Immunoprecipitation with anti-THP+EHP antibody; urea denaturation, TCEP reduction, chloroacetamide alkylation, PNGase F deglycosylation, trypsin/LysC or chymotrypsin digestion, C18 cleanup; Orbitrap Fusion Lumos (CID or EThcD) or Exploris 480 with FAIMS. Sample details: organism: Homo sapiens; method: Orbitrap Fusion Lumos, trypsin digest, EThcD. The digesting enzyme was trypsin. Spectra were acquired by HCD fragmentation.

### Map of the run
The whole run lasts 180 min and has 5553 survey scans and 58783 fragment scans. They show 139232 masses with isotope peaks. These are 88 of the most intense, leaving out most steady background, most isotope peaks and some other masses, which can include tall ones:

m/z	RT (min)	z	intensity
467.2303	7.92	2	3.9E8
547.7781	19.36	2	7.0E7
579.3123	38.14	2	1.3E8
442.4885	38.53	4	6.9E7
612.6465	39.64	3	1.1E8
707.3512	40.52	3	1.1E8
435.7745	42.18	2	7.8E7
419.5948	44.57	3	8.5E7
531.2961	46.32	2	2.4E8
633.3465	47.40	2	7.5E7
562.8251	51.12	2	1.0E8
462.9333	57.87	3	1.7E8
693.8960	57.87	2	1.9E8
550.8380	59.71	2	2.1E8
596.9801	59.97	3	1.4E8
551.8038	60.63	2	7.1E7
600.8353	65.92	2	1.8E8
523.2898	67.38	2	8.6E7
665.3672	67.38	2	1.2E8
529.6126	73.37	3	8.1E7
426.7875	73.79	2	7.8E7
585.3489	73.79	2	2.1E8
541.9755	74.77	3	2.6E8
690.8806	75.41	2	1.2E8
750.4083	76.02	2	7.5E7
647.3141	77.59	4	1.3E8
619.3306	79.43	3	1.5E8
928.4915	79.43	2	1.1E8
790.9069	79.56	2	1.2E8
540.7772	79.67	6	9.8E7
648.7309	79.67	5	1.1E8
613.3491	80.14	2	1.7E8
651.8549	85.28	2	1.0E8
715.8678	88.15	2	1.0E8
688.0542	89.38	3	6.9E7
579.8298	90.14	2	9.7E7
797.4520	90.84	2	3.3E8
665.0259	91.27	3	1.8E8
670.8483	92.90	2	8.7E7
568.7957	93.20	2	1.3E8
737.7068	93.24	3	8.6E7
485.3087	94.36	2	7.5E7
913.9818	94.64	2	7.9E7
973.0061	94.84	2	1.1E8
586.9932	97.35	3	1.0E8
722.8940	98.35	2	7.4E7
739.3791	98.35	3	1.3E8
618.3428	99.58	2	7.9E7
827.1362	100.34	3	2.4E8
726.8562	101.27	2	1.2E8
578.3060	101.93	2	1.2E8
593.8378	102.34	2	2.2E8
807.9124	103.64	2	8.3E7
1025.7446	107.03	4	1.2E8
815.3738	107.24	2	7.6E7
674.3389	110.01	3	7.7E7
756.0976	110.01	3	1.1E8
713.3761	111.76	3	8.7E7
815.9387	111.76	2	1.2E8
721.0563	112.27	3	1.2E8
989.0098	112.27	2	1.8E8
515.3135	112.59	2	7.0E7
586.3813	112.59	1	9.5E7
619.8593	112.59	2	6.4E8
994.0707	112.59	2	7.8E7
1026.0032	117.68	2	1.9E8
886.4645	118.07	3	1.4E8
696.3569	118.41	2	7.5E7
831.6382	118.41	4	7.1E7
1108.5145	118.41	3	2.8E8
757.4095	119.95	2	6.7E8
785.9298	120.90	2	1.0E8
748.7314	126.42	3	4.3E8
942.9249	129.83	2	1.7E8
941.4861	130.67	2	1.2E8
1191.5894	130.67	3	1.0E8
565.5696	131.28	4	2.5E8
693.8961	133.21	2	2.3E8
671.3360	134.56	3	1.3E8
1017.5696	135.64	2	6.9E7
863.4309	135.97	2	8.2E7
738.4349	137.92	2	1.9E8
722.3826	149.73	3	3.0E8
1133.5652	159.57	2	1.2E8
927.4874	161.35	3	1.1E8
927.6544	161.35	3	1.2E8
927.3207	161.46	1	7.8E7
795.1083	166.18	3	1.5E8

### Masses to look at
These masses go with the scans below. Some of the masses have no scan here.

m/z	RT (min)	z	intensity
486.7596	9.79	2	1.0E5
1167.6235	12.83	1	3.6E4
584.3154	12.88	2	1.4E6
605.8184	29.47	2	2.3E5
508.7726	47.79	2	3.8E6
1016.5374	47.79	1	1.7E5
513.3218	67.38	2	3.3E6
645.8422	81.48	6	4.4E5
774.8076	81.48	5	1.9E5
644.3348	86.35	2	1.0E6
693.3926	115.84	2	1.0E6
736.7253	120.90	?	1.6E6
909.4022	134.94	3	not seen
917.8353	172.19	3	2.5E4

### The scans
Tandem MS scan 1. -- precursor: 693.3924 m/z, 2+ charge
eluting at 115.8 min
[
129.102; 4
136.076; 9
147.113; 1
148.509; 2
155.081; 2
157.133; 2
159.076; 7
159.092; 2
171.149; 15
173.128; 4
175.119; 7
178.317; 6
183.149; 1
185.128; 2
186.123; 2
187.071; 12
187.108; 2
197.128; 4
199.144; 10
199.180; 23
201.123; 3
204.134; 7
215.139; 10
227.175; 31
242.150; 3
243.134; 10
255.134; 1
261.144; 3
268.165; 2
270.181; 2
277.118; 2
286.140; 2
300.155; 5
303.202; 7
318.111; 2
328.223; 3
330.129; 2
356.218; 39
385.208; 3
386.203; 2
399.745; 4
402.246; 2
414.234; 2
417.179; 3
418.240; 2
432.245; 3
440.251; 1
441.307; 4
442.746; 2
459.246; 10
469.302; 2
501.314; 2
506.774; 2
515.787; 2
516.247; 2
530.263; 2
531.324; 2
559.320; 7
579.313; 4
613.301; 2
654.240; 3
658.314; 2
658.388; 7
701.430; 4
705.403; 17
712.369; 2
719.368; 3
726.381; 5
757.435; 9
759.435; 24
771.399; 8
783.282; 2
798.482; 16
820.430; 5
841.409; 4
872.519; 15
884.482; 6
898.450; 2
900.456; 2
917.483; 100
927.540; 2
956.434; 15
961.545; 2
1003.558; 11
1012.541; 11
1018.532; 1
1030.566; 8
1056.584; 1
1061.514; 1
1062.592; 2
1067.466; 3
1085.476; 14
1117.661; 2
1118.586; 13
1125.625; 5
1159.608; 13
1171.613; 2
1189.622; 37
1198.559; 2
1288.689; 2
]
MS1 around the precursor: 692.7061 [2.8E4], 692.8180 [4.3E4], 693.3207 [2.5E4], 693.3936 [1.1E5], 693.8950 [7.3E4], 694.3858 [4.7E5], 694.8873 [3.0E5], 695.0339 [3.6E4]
Fragment annotation: {"175.119": "y1", "402.246": "y3", "501.314": "y4", "705.403": "y6", "820.430": "y7", "917.483": "y8", "459.246": "y8(2+)", "1030.566": "y9", "515.787": "y9(2+)", "1159.608": "y10", "227.175": "b2", "356.218": "b3", "469.302": "b4", "900.456": "y8-17", "199.180": "a2", "328.223": "a3", "441.307": "a4", "417.179": "internal-PDGF", "516.247": "internal-PDGFV"}
Candidates:
1. LLEIPDGFVVQR (confidence 0.99)
Likely interfering peptide: DALEDDFFEVGK (2+, m/z 692.82): y1 147.113, b2 187.071, y2 204.134, b3 300.155, y3 303.202, y4 432.245, y5 579.313, y6 726.381, y7 841.409, y8 956.434, y9 1085.476, y10 1198.559

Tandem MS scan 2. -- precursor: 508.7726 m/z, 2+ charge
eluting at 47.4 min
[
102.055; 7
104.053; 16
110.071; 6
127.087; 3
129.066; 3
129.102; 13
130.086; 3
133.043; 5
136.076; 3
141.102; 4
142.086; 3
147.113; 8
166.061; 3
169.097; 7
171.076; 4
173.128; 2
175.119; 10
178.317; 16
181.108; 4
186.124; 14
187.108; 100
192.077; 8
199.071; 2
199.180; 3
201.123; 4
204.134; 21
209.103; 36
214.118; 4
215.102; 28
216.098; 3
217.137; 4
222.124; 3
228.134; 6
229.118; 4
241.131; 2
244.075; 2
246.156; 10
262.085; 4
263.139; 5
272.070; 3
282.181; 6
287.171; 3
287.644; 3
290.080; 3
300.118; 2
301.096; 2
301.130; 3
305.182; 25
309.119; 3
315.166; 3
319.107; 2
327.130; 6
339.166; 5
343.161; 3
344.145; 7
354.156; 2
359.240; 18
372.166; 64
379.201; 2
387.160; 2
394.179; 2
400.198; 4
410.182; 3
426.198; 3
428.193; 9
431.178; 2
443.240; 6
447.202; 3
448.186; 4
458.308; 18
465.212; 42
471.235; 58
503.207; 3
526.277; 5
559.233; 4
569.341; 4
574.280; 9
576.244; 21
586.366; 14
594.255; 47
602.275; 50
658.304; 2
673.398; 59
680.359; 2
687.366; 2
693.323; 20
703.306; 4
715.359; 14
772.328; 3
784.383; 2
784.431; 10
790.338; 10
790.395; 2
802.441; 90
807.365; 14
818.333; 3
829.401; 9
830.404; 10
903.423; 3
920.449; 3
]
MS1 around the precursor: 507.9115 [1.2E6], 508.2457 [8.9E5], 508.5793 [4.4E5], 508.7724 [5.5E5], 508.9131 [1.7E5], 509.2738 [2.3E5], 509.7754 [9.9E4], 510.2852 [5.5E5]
Fragment annotation: {"175.119": "y1", "246.156": "y2", "359.240": "y3", "458.308": "y4", "586.366": "y5", "673.398": "y6", "802.441": "y7", "215.102": "b2", "344.145": "b3", "431.178": "b4", "559.233": "b5", "658.304": "b6", "569.341": "y5-17", "784.431": "y7-18", "187.108": "a2", "315.166": "internal-SQV", "102.055": "immonium E"}
Candidates:
1. DVESQVLAR (confidence 0.99)
Likely interfering peptide: AHYVMLNVEC(+57.02)TGK (3+, m/z 507.91): y1 147.113, y2 204.134, b2 209.103, y3 305.182, b3 372.166, y4 465.212, b4 471.235, y5 594.255, b5 602.275, y6 693.323, b6 715.359, y7 807.365, b7 829.401, y8 920.449

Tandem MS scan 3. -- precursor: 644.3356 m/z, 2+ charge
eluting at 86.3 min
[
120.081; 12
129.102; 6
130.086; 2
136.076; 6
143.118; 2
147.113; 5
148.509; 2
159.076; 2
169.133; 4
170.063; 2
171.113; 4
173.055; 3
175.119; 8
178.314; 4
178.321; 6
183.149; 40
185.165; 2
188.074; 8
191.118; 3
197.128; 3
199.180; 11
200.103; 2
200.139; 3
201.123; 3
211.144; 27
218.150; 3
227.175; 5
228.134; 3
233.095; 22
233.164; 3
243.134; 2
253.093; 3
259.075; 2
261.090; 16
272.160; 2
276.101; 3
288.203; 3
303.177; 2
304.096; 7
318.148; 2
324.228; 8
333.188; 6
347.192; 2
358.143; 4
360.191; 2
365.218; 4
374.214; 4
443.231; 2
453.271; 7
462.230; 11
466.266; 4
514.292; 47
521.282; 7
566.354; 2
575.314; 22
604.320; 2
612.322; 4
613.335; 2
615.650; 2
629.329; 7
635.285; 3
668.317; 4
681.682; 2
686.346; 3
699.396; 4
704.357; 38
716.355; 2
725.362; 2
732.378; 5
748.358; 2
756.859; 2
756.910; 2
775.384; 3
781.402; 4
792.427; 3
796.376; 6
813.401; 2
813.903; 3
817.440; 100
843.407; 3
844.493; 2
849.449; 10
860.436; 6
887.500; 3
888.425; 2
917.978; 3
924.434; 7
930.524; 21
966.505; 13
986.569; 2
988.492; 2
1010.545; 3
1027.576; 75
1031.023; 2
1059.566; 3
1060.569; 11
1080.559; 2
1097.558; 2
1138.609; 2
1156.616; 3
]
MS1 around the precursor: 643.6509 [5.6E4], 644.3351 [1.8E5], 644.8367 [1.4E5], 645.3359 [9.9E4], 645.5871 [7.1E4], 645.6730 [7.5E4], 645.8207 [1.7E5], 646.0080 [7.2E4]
Fragment annotation: {"175.119": "y1", "333.188": "y3", "462.230": "y4", "575.314": "y5", "704.357": "y6", "817.440": "y7", "930.524": "y8", "1027.576": "y9", "514.292": "y9(2+)", "1156.616": "y10", "261.090": "b2", "358.143": "b3", "686.346": "y6-18", "1010.545": "y9-17", "1138.609": "y10-18", "233.095": "a2", "159.076": "internal-SA", "183.149": "internal-PI-28", "199.180": "internal-IL-28", "211.144": "internal-PI", "227.175": "internal-IL", "243.134": "internal-LE", "324.228": "internal-PIL", "453.271": "internal-EPIL", "566.354": "internal-PILEL"}
Candidates:
1. MEPILELESAR (confidence 0.99)

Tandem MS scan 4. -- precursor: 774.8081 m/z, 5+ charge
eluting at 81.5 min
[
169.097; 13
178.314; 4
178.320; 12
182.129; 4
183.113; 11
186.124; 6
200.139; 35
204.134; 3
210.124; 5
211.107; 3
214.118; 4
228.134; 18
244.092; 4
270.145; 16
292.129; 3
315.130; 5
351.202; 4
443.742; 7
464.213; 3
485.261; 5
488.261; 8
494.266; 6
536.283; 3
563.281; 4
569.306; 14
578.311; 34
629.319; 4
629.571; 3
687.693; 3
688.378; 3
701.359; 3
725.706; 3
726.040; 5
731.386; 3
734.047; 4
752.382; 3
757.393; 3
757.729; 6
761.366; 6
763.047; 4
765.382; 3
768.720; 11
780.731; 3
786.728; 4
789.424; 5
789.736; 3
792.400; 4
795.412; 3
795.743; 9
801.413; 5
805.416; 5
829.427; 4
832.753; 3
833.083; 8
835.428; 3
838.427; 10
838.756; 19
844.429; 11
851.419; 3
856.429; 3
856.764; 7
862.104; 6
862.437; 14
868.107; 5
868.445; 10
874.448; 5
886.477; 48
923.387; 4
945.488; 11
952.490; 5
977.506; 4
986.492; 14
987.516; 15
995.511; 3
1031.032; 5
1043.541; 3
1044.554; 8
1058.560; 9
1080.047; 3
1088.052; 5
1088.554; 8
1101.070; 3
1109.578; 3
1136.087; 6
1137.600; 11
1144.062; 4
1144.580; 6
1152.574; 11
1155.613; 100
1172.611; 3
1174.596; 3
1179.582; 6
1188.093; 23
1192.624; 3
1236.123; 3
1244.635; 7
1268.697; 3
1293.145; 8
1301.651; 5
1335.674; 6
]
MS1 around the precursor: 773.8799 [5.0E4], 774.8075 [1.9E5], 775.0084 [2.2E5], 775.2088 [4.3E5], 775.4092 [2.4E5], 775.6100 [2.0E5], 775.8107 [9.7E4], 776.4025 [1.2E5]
Fragment annotation: {"204.134": "y2", "351.202": "y3", "488.261": "y4", "688.378": "y6", "789.424": "y7", "886.477": "y8", "443.742": "y8(2+)", "987.516": "y9", "494.266": "y9(2+)", "1058.560": "y10", "1155.613": "y11", "578.311": "y11(2+)", "1268.697": "y12", "228.134": "b2", "995.511": "b18(2+)", "801.413": "b22(3+)", "844.429": "b23(3+)", "1301.651": "b24(2+)", "868.107": "b24(3+)", "186.124": "y2-18", "485.261": "y9-18(2+)", "1137.600": "y11-18", "569.306": "y11-18(2+)", "210.124": "b2-18", "211.107": "b2-17", "701.359": "b13-17(2+)", "765.382": "b14-17(2+)", "829.427": "b15-17(2+)", "1043.541": "b19-17(2+)", "1136.087": "b21-17(2+)", "1293.145": "b24-17(2+)", "200.139": "a2", "169.097": "internal-PA", "244.092": "internal-DQ", "270.145": "internal-PAT", "315.130": "internal-ANE", "536.283": "internal-PTSIH", "868.445": "b24(3+) M+1"}
Candidates:
1. QVPNAGHHHLLVDQKVESLNANEAIPATPTSIHFGK (confidence 0.90)

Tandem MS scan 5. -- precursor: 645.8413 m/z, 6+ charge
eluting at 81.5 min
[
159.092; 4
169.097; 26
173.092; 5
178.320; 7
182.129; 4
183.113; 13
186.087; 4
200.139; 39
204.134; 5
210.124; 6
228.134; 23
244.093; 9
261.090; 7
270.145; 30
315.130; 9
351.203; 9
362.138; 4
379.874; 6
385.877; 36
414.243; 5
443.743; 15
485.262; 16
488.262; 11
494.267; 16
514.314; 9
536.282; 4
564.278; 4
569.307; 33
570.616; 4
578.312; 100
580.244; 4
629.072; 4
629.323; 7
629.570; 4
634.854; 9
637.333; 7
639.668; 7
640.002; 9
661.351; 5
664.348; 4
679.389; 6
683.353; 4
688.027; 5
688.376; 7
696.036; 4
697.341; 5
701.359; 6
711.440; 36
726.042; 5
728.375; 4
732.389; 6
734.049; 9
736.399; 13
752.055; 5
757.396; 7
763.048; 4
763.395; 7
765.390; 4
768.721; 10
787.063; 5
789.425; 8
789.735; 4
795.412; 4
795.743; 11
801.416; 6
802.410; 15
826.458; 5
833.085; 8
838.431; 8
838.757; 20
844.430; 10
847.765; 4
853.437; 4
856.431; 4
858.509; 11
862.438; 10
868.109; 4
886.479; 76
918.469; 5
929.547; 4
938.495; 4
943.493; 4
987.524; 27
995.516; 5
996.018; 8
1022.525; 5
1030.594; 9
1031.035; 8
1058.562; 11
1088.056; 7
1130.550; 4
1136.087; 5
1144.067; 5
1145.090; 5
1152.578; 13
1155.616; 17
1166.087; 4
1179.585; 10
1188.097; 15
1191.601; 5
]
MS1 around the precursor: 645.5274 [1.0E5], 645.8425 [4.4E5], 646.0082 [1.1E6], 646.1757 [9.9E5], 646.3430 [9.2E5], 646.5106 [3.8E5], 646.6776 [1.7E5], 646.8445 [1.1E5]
Same neutral mass as scan 4, in a different charge state and at about the same time. Shared peaks include that scan's y7, y8, y8(2+), y9, y9(2+), y10, y11 and y11(2+).
Fragment annotation: {"204.134": "y2", "351.203": "y3", "488.262": "y4", "688.376": "y6", "789.425": "y7", "886.479": "y8", "443.743": "y8(2+)", "987.524": "y9", "494.267": "y9(2+)", "1058.562": "y10", "1155.616": "y11", "578.312": "y11(2+)", "385.877": "y11(3+)", "634.854": "y12(2+)", "228.134": "b2", "995.516": "b18(2+)", "763.395": "b21(3+)", "801.416": "b22(3+)", "844.430": "b23(3+)", "868.109": "b24(3+)", "485.262": "y9-18(2+)", "569.307": "y11-18(2+)", "210.124": "b2-18", "701.359": "b13-17(2+)", "765.390": "b14-17(2+)", "943.493": "b17-17(2+)", "1136.087": "b21-17(2+)", "200.139": "a2", "169.097": "internal-PA", "173.092": "internal-AT", "186.087": "internal-NA", "244.093": "internal-DQ", "270.145": "internal-PAT", "315.130": "internal-ANE", "536.282": "internal-PTSIH", "683.353": "internal-PTSIHF", "996.018": "b18(2+) M+1"}
Candidates:
1. QVPNAGHHHLLVDQKVESLNANEAIPATPTSIHFGK (confidence 0.90)

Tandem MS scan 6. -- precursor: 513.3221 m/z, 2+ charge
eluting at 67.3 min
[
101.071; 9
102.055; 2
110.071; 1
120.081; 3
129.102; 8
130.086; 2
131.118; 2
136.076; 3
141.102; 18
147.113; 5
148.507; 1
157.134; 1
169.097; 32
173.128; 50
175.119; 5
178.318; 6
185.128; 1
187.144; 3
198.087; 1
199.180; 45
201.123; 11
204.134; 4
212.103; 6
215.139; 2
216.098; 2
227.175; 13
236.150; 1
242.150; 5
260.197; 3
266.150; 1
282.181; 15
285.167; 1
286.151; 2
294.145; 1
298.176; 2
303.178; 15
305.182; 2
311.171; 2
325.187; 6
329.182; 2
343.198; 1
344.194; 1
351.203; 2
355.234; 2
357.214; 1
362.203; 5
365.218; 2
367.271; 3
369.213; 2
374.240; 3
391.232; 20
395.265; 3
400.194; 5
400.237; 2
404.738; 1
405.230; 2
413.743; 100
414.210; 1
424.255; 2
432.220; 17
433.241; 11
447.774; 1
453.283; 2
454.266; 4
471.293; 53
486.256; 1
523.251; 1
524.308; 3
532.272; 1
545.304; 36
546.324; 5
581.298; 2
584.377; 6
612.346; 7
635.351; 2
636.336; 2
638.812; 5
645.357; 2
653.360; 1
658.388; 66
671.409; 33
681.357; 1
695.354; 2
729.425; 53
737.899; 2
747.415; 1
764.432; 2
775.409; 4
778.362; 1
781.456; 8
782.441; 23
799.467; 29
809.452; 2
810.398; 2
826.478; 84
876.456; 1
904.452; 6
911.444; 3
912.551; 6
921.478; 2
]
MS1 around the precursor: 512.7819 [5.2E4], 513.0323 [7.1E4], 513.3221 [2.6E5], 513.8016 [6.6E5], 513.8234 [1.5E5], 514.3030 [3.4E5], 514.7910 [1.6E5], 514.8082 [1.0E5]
Fragment annotation: {"147.113": "y1", "260.197": "y2", "374.240": "y3", "471.293": "y4", "236.150": "y4(2+)", "584.377": "y5", "671.409": "y6", "799.467": "y7", "400.237": "y7(2+)", "912.551": "y8", "227.175": "b2", "355.234": "b3", "129.102": "y1-18", "130.086": "y1-17", "357.214": "y3-17", "453.283": "y4-18", "454.266": "y4-17", "781.456": "y7-18", "782.441": "y7-17", "391.232": "y7-18(2+)", "447.774": "y8-18(2+)", "424.255": "b4-18", "199.180": "a2", "298.176": "internal-SLP", "311.171": "internal-LQS-18", "325.187": "internal-LPN", "329.182": "internal-LQS", "101.071": "immonium Q"}
Candidates:
1. LLQSLPNLK (confidence 0.99)

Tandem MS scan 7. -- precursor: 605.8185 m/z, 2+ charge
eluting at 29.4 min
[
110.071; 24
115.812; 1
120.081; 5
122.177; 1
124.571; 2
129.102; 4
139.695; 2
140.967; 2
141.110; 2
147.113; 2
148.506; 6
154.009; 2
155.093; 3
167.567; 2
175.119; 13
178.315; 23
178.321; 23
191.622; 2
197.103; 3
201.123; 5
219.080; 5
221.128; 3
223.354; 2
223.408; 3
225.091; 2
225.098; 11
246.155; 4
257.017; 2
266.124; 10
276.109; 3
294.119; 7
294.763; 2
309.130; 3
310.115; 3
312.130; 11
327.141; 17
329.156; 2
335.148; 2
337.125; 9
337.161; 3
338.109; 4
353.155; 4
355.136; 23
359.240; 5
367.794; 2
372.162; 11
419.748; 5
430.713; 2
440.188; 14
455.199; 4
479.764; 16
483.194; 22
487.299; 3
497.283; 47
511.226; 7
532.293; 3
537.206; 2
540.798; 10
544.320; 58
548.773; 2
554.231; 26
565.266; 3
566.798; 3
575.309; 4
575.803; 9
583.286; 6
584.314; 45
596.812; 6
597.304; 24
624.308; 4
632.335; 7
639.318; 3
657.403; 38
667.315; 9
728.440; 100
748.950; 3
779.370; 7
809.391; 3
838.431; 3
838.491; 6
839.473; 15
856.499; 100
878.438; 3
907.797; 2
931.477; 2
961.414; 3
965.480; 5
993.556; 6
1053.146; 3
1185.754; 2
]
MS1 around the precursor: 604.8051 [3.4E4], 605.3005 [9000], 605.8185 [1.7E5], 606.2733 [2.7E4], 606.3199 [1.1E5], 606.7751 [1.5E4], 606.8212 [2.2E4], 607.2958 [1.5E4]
Fragment annotation: {"175.119": "y1", "246.155": "y2", "359.240": "y3", "487.299": "y4", "544.320": "y5", "657.403": "y6", "728.440": "y7", "856.499": "y8", "993.556": "y9", "497.283": "y9(2+)", "540.798": "y10(2+)", "355.136": "b3", "483.194": "b4", "554.231": "b5", "667.315": "b6", "965.480": "b9", "839.473": "y8-17", "337.125": "b3-18", "537.206": "b5-17", "327.141": "a3", "455.199": "a4", "639.318": "a6", "596.812": "p-18(2+)", "597.304": "p-17(2+)", "197.103": "internal-SH-28", "225.098": "internal-SH", "266.124": "internal-HQ", "335.148": "internal-SHQ-18", "337.161": "internal-HQA", "353.155": "internal-SHQ", "110.071": "immonium H"}
Candidates:
1. (+43.01)-SSHQAIGQLAR (confidence 0.85)

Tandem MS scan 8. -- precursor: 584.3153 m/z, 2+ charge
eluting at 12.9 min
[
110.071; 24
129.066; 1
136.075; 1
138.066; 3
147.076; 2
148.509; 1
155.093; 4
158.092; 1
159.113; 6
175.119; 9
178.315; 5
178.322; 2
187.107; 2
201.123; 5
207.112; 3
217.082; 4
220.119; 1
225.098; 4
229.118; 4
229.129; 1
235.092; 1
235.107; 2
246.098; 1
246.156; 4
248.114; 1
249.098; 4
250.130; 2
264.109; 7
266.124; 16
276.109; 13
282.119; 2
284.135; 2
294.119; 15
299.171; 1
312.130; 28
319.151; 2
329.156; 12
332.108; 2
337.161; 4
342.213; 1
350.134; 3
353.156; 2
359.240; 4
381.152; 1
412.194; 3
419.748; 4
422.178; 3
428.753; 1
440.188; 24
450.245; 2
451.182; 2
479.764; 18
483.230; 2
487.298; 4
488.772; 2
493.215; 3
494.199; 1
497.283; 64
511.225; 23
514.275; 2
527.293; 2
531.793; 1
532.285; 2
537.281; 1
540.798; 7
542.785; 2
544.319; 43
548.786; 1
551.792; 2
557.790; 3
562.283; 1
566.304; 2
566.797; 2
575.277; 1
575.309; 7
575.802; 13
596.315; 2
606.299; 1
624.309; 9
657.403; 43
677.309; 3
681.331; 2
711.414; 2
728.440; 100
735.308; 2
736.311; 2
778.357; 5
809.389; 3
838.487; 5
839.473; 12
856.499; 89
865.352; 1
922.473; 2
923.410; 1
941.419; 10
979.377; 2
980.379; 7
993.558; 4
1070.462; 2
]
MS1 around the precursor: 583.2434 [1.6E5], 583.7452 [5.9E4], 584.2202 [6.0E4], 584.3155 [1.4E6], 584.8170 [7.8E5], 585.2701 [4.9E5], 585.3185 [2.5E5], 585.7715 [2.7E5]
Against scan 7, the neutral mass is about 43.01 Da lighter. Shared peaks include scan 7's y4, y5, y6, y7, y8, y9, y9(2+) and y10(2+). Moved by the same mass: that scan's b3 to 312.130, b4 to 440.188, b5 to 511.225, b6 to 624.309, b9 to 922.473.
Fragment annotation: {"175.119": "y1", "246.156": "y2", "359.240": "y3", "487.298": "y4", "544.319": "y5", "657.403": "y6", "728.440": "y7", "856.499": "y8", "428.753": "y8(2+)", "993.558": "y9", "497.283": "y9(2+)", "540.798": "y10(2+)", "312.130": "b3", "440.188": "b4", "511.225": "b5", "624.309": "b6", "681.331": "b7", "809.389": "b8", "922.473": "b9", "158.092": "y1-17", "229.129": "y2-17", "342.213": "y3-17", "527.293": "y5-17", "711.414": "y7-17", "839.473": "y8-17", "488.772": "y9-17(2+)", "531.793": "y10-18(2+)", "532.285": "y10-17(2+)", "294.119": "b3-18", "422.178": "b4-18", "493.215": "b5-18", "494.199": "b5-17", "606.299": "b6-18", "147.076": "a2", "284.135": "a3", "412.194": "a4", "483.230": "a5", "596.315": "a6", "575.309": "p-18(2+)", "575.802": "p-17(2+)", "225.098": "internal-SH", "266.124": "internal-HQ", "299.171": "internal-IGQ", "337.161": "internal-HQA", "353.156": "internal-SHQ", "450.245": "internal-HQAI", "110.071": "immonium H"}
Candidates:
1. SSHQAIGQLAR (confidence 0.99)
Likely interfering peptide: VEYTDEQTGK (2+, m/z 585.27): b2 229.118, y5 562.283, y6 677.309, y7 778.357, b7 865.352, y8 941.419, y9 1070.462

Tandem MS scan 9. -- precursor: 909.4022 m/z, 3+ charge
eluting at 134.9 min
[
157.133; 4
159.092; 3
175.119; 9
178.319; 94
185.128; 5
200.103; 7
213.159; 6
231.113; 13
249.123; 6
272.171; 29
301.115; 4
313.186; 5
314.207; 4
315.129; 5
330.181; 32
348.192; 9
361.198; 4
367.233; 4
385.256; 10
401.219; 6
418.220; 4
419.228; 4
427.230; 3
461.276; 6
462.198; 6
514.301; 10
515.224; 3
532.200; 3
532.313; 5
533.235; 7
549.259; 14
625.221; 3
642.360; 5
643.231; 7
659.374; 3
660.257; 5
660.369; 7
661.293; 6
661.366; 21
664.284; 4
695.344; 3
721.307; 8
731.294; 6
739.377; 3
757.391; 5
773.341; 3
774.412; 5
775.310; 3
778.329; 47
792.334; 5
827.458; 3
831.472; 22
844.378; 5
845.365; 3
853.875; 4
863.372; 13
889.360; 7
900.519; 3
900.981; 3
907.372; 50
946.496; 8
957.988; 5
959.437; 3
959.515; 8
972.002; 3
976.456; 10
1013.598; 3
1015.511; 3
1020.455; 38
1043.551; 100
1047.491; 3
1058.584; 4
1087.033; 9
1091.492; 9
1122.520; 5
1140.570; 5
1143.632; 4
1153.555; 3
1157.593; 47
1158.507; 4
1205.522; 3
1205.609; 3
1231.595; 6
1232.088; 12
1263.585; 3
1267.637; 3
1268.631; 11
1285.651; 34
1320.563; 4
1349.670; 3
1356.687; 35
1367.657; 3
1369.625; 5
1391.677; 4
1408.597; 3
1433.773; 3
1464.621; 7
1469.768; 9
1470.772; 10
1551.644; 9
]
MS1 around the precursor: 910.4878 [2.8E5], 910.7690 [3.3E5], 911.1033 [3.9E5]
Fragment annotation: {"175.119": "y1", "361.198": "y2", "418.220": "y3", "549.259": "y4", "664.284": "y5", "721.307": "y6", "778.329": "y7", "907.372": "y8", "1020.455": "y9", "1091.492": "y10", "1320.563": "y12", "1464.621": "y14", "1551.644": "y15", "200.103": "b3", "315.129": "b4", "462.198": "b5", "533.235": "b6", "661.293": "b7", "792.334": "b8", "863.372": "b9", "976.456": "b10", "1047.491": "b11", "889.360": "y8-18", "515.224": "b6-18", "775.310": "b8-17", "845.365": "b9-18", "959.437": "b10-17", "301.115": "internal-DNA", "313.186": "internal-IAQ", "159.092": "immonium W"}
Candidates:
1. AGADFAQMAIAQSGSDNALEGGDMGWR (confidence 0.99)

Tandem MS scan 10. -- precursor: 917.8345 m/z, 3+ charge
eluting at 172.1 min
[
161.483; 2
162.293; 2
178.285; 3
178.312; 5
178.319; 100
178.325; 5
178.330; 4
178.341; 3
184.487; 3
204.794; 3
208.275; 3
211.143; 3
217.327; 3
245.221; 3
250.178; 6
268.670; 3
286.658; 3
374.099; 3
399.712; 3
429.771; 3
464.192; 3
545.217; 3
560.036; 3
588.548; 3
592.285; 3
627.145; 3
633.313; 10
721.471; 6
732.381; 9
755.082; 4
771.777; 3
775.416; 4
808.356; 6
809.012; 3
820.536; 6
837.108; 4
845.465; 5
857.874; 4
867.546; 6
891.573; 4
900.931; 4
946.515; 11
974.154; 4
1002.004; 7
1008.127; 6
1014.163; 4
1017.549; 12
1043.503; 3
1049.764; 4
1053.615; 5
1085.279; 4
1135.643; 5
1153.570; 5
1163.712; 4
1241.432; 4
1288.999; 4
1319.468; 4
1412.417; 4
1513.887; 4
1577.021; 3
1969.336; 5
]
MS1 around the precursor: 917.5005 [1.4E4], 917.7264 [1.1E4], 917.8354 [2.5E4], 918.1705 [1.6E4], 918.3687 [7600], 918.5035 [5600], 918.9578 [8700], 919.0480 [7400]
Fragment annotation: none
Candidates: unknown
Seems to contain ions of: AGRPLLIVAEDVEGEALATLVVNNMR (3+, m/z 917.50): y5 633.313, b7 721.471, y6 732.381, b8 820.536, y7 845.465, b9 891.573, y8 946.515, y9 1017.549, b11 1135.643

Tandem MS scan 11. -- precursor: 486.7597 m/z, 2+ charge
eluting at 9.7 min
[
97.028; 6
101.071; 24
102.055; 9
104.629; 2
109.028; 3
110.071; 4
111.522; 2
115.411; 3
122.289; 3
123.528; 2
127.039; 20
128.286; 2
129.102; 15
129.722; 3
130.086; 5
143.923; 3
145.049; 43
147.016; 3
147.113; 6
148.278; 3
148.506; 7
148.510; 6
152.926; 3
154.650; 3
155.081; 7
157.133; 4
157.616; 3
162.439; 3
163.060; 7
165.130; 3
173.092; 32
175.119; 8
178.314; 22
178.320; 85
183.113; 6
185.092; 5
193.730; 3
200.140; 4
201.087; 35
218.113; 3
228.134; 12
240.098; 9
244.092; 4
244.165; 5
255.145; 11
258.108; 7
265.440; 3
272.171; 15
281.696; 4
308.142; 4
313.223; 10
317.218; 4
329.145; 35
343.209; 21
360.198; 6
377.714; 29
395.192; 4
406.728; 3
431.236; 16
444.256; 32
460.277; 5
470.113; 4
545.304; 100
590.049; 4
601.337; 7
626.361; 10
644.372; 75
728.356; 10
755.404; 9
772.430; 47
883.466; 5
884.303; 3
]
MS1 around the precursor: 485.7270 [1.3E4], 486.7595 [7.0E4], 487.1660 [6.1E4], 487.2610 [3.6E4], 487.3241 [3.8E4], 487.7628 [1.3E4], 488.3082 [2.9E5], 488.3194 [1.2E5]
Fragment annotation: {"175.119": "y1", "272.171": "y2", "343.209": "y3", "444.256": "y4", "545.304": "y5", "644.372": "y6", "772.430": "y7", "201.087": "b2", "329.145": "b3", "255.145": "y2-17", "626.361": "y6-18", "755.404": "y7-17", "377.714": "y7-18(2+)", "883.466": "y8-18", "173.092": "a2", "200.140": "internal-QV-28", "228.134": "internal-QV", "240.098": "internal-EQ-18", "258.108": "internal-EQ", "101.071": "immonium Q", "102.055": "immonium E"}
Candidates:
1. AEQVTTAPR (confidence 0.99)

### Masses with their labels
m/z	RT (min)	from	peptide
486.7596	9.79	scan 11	AEQVTTAPR
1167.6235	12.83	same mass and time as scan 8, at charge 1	SSHQAIGQLAR
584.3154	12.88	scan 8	SSHQAIGQLAR
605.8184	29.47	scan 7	(+43.01)-SSHQAIGQLAR
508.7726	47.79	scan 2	DVESQVLAR
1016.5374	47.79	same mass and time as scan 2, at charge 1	DVESQVLAR
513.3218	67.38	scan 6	LLQSLPNLK
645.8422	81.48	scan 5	QVPNAGHHHLLVDQKVESLNANEAIPATPTSIHFGK
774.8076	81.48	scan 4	QVPNAGHHHLLVDQKVESLNANEAIPATPTSIHFGK
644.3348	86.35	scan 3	MEPILELESAR
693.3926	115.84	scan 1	LLEIPDGFVVQR
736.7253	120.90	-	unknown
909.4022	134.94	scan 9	AGADFAQMAIAQSGSDNALEGGDMGWR
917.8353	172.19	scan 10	unknown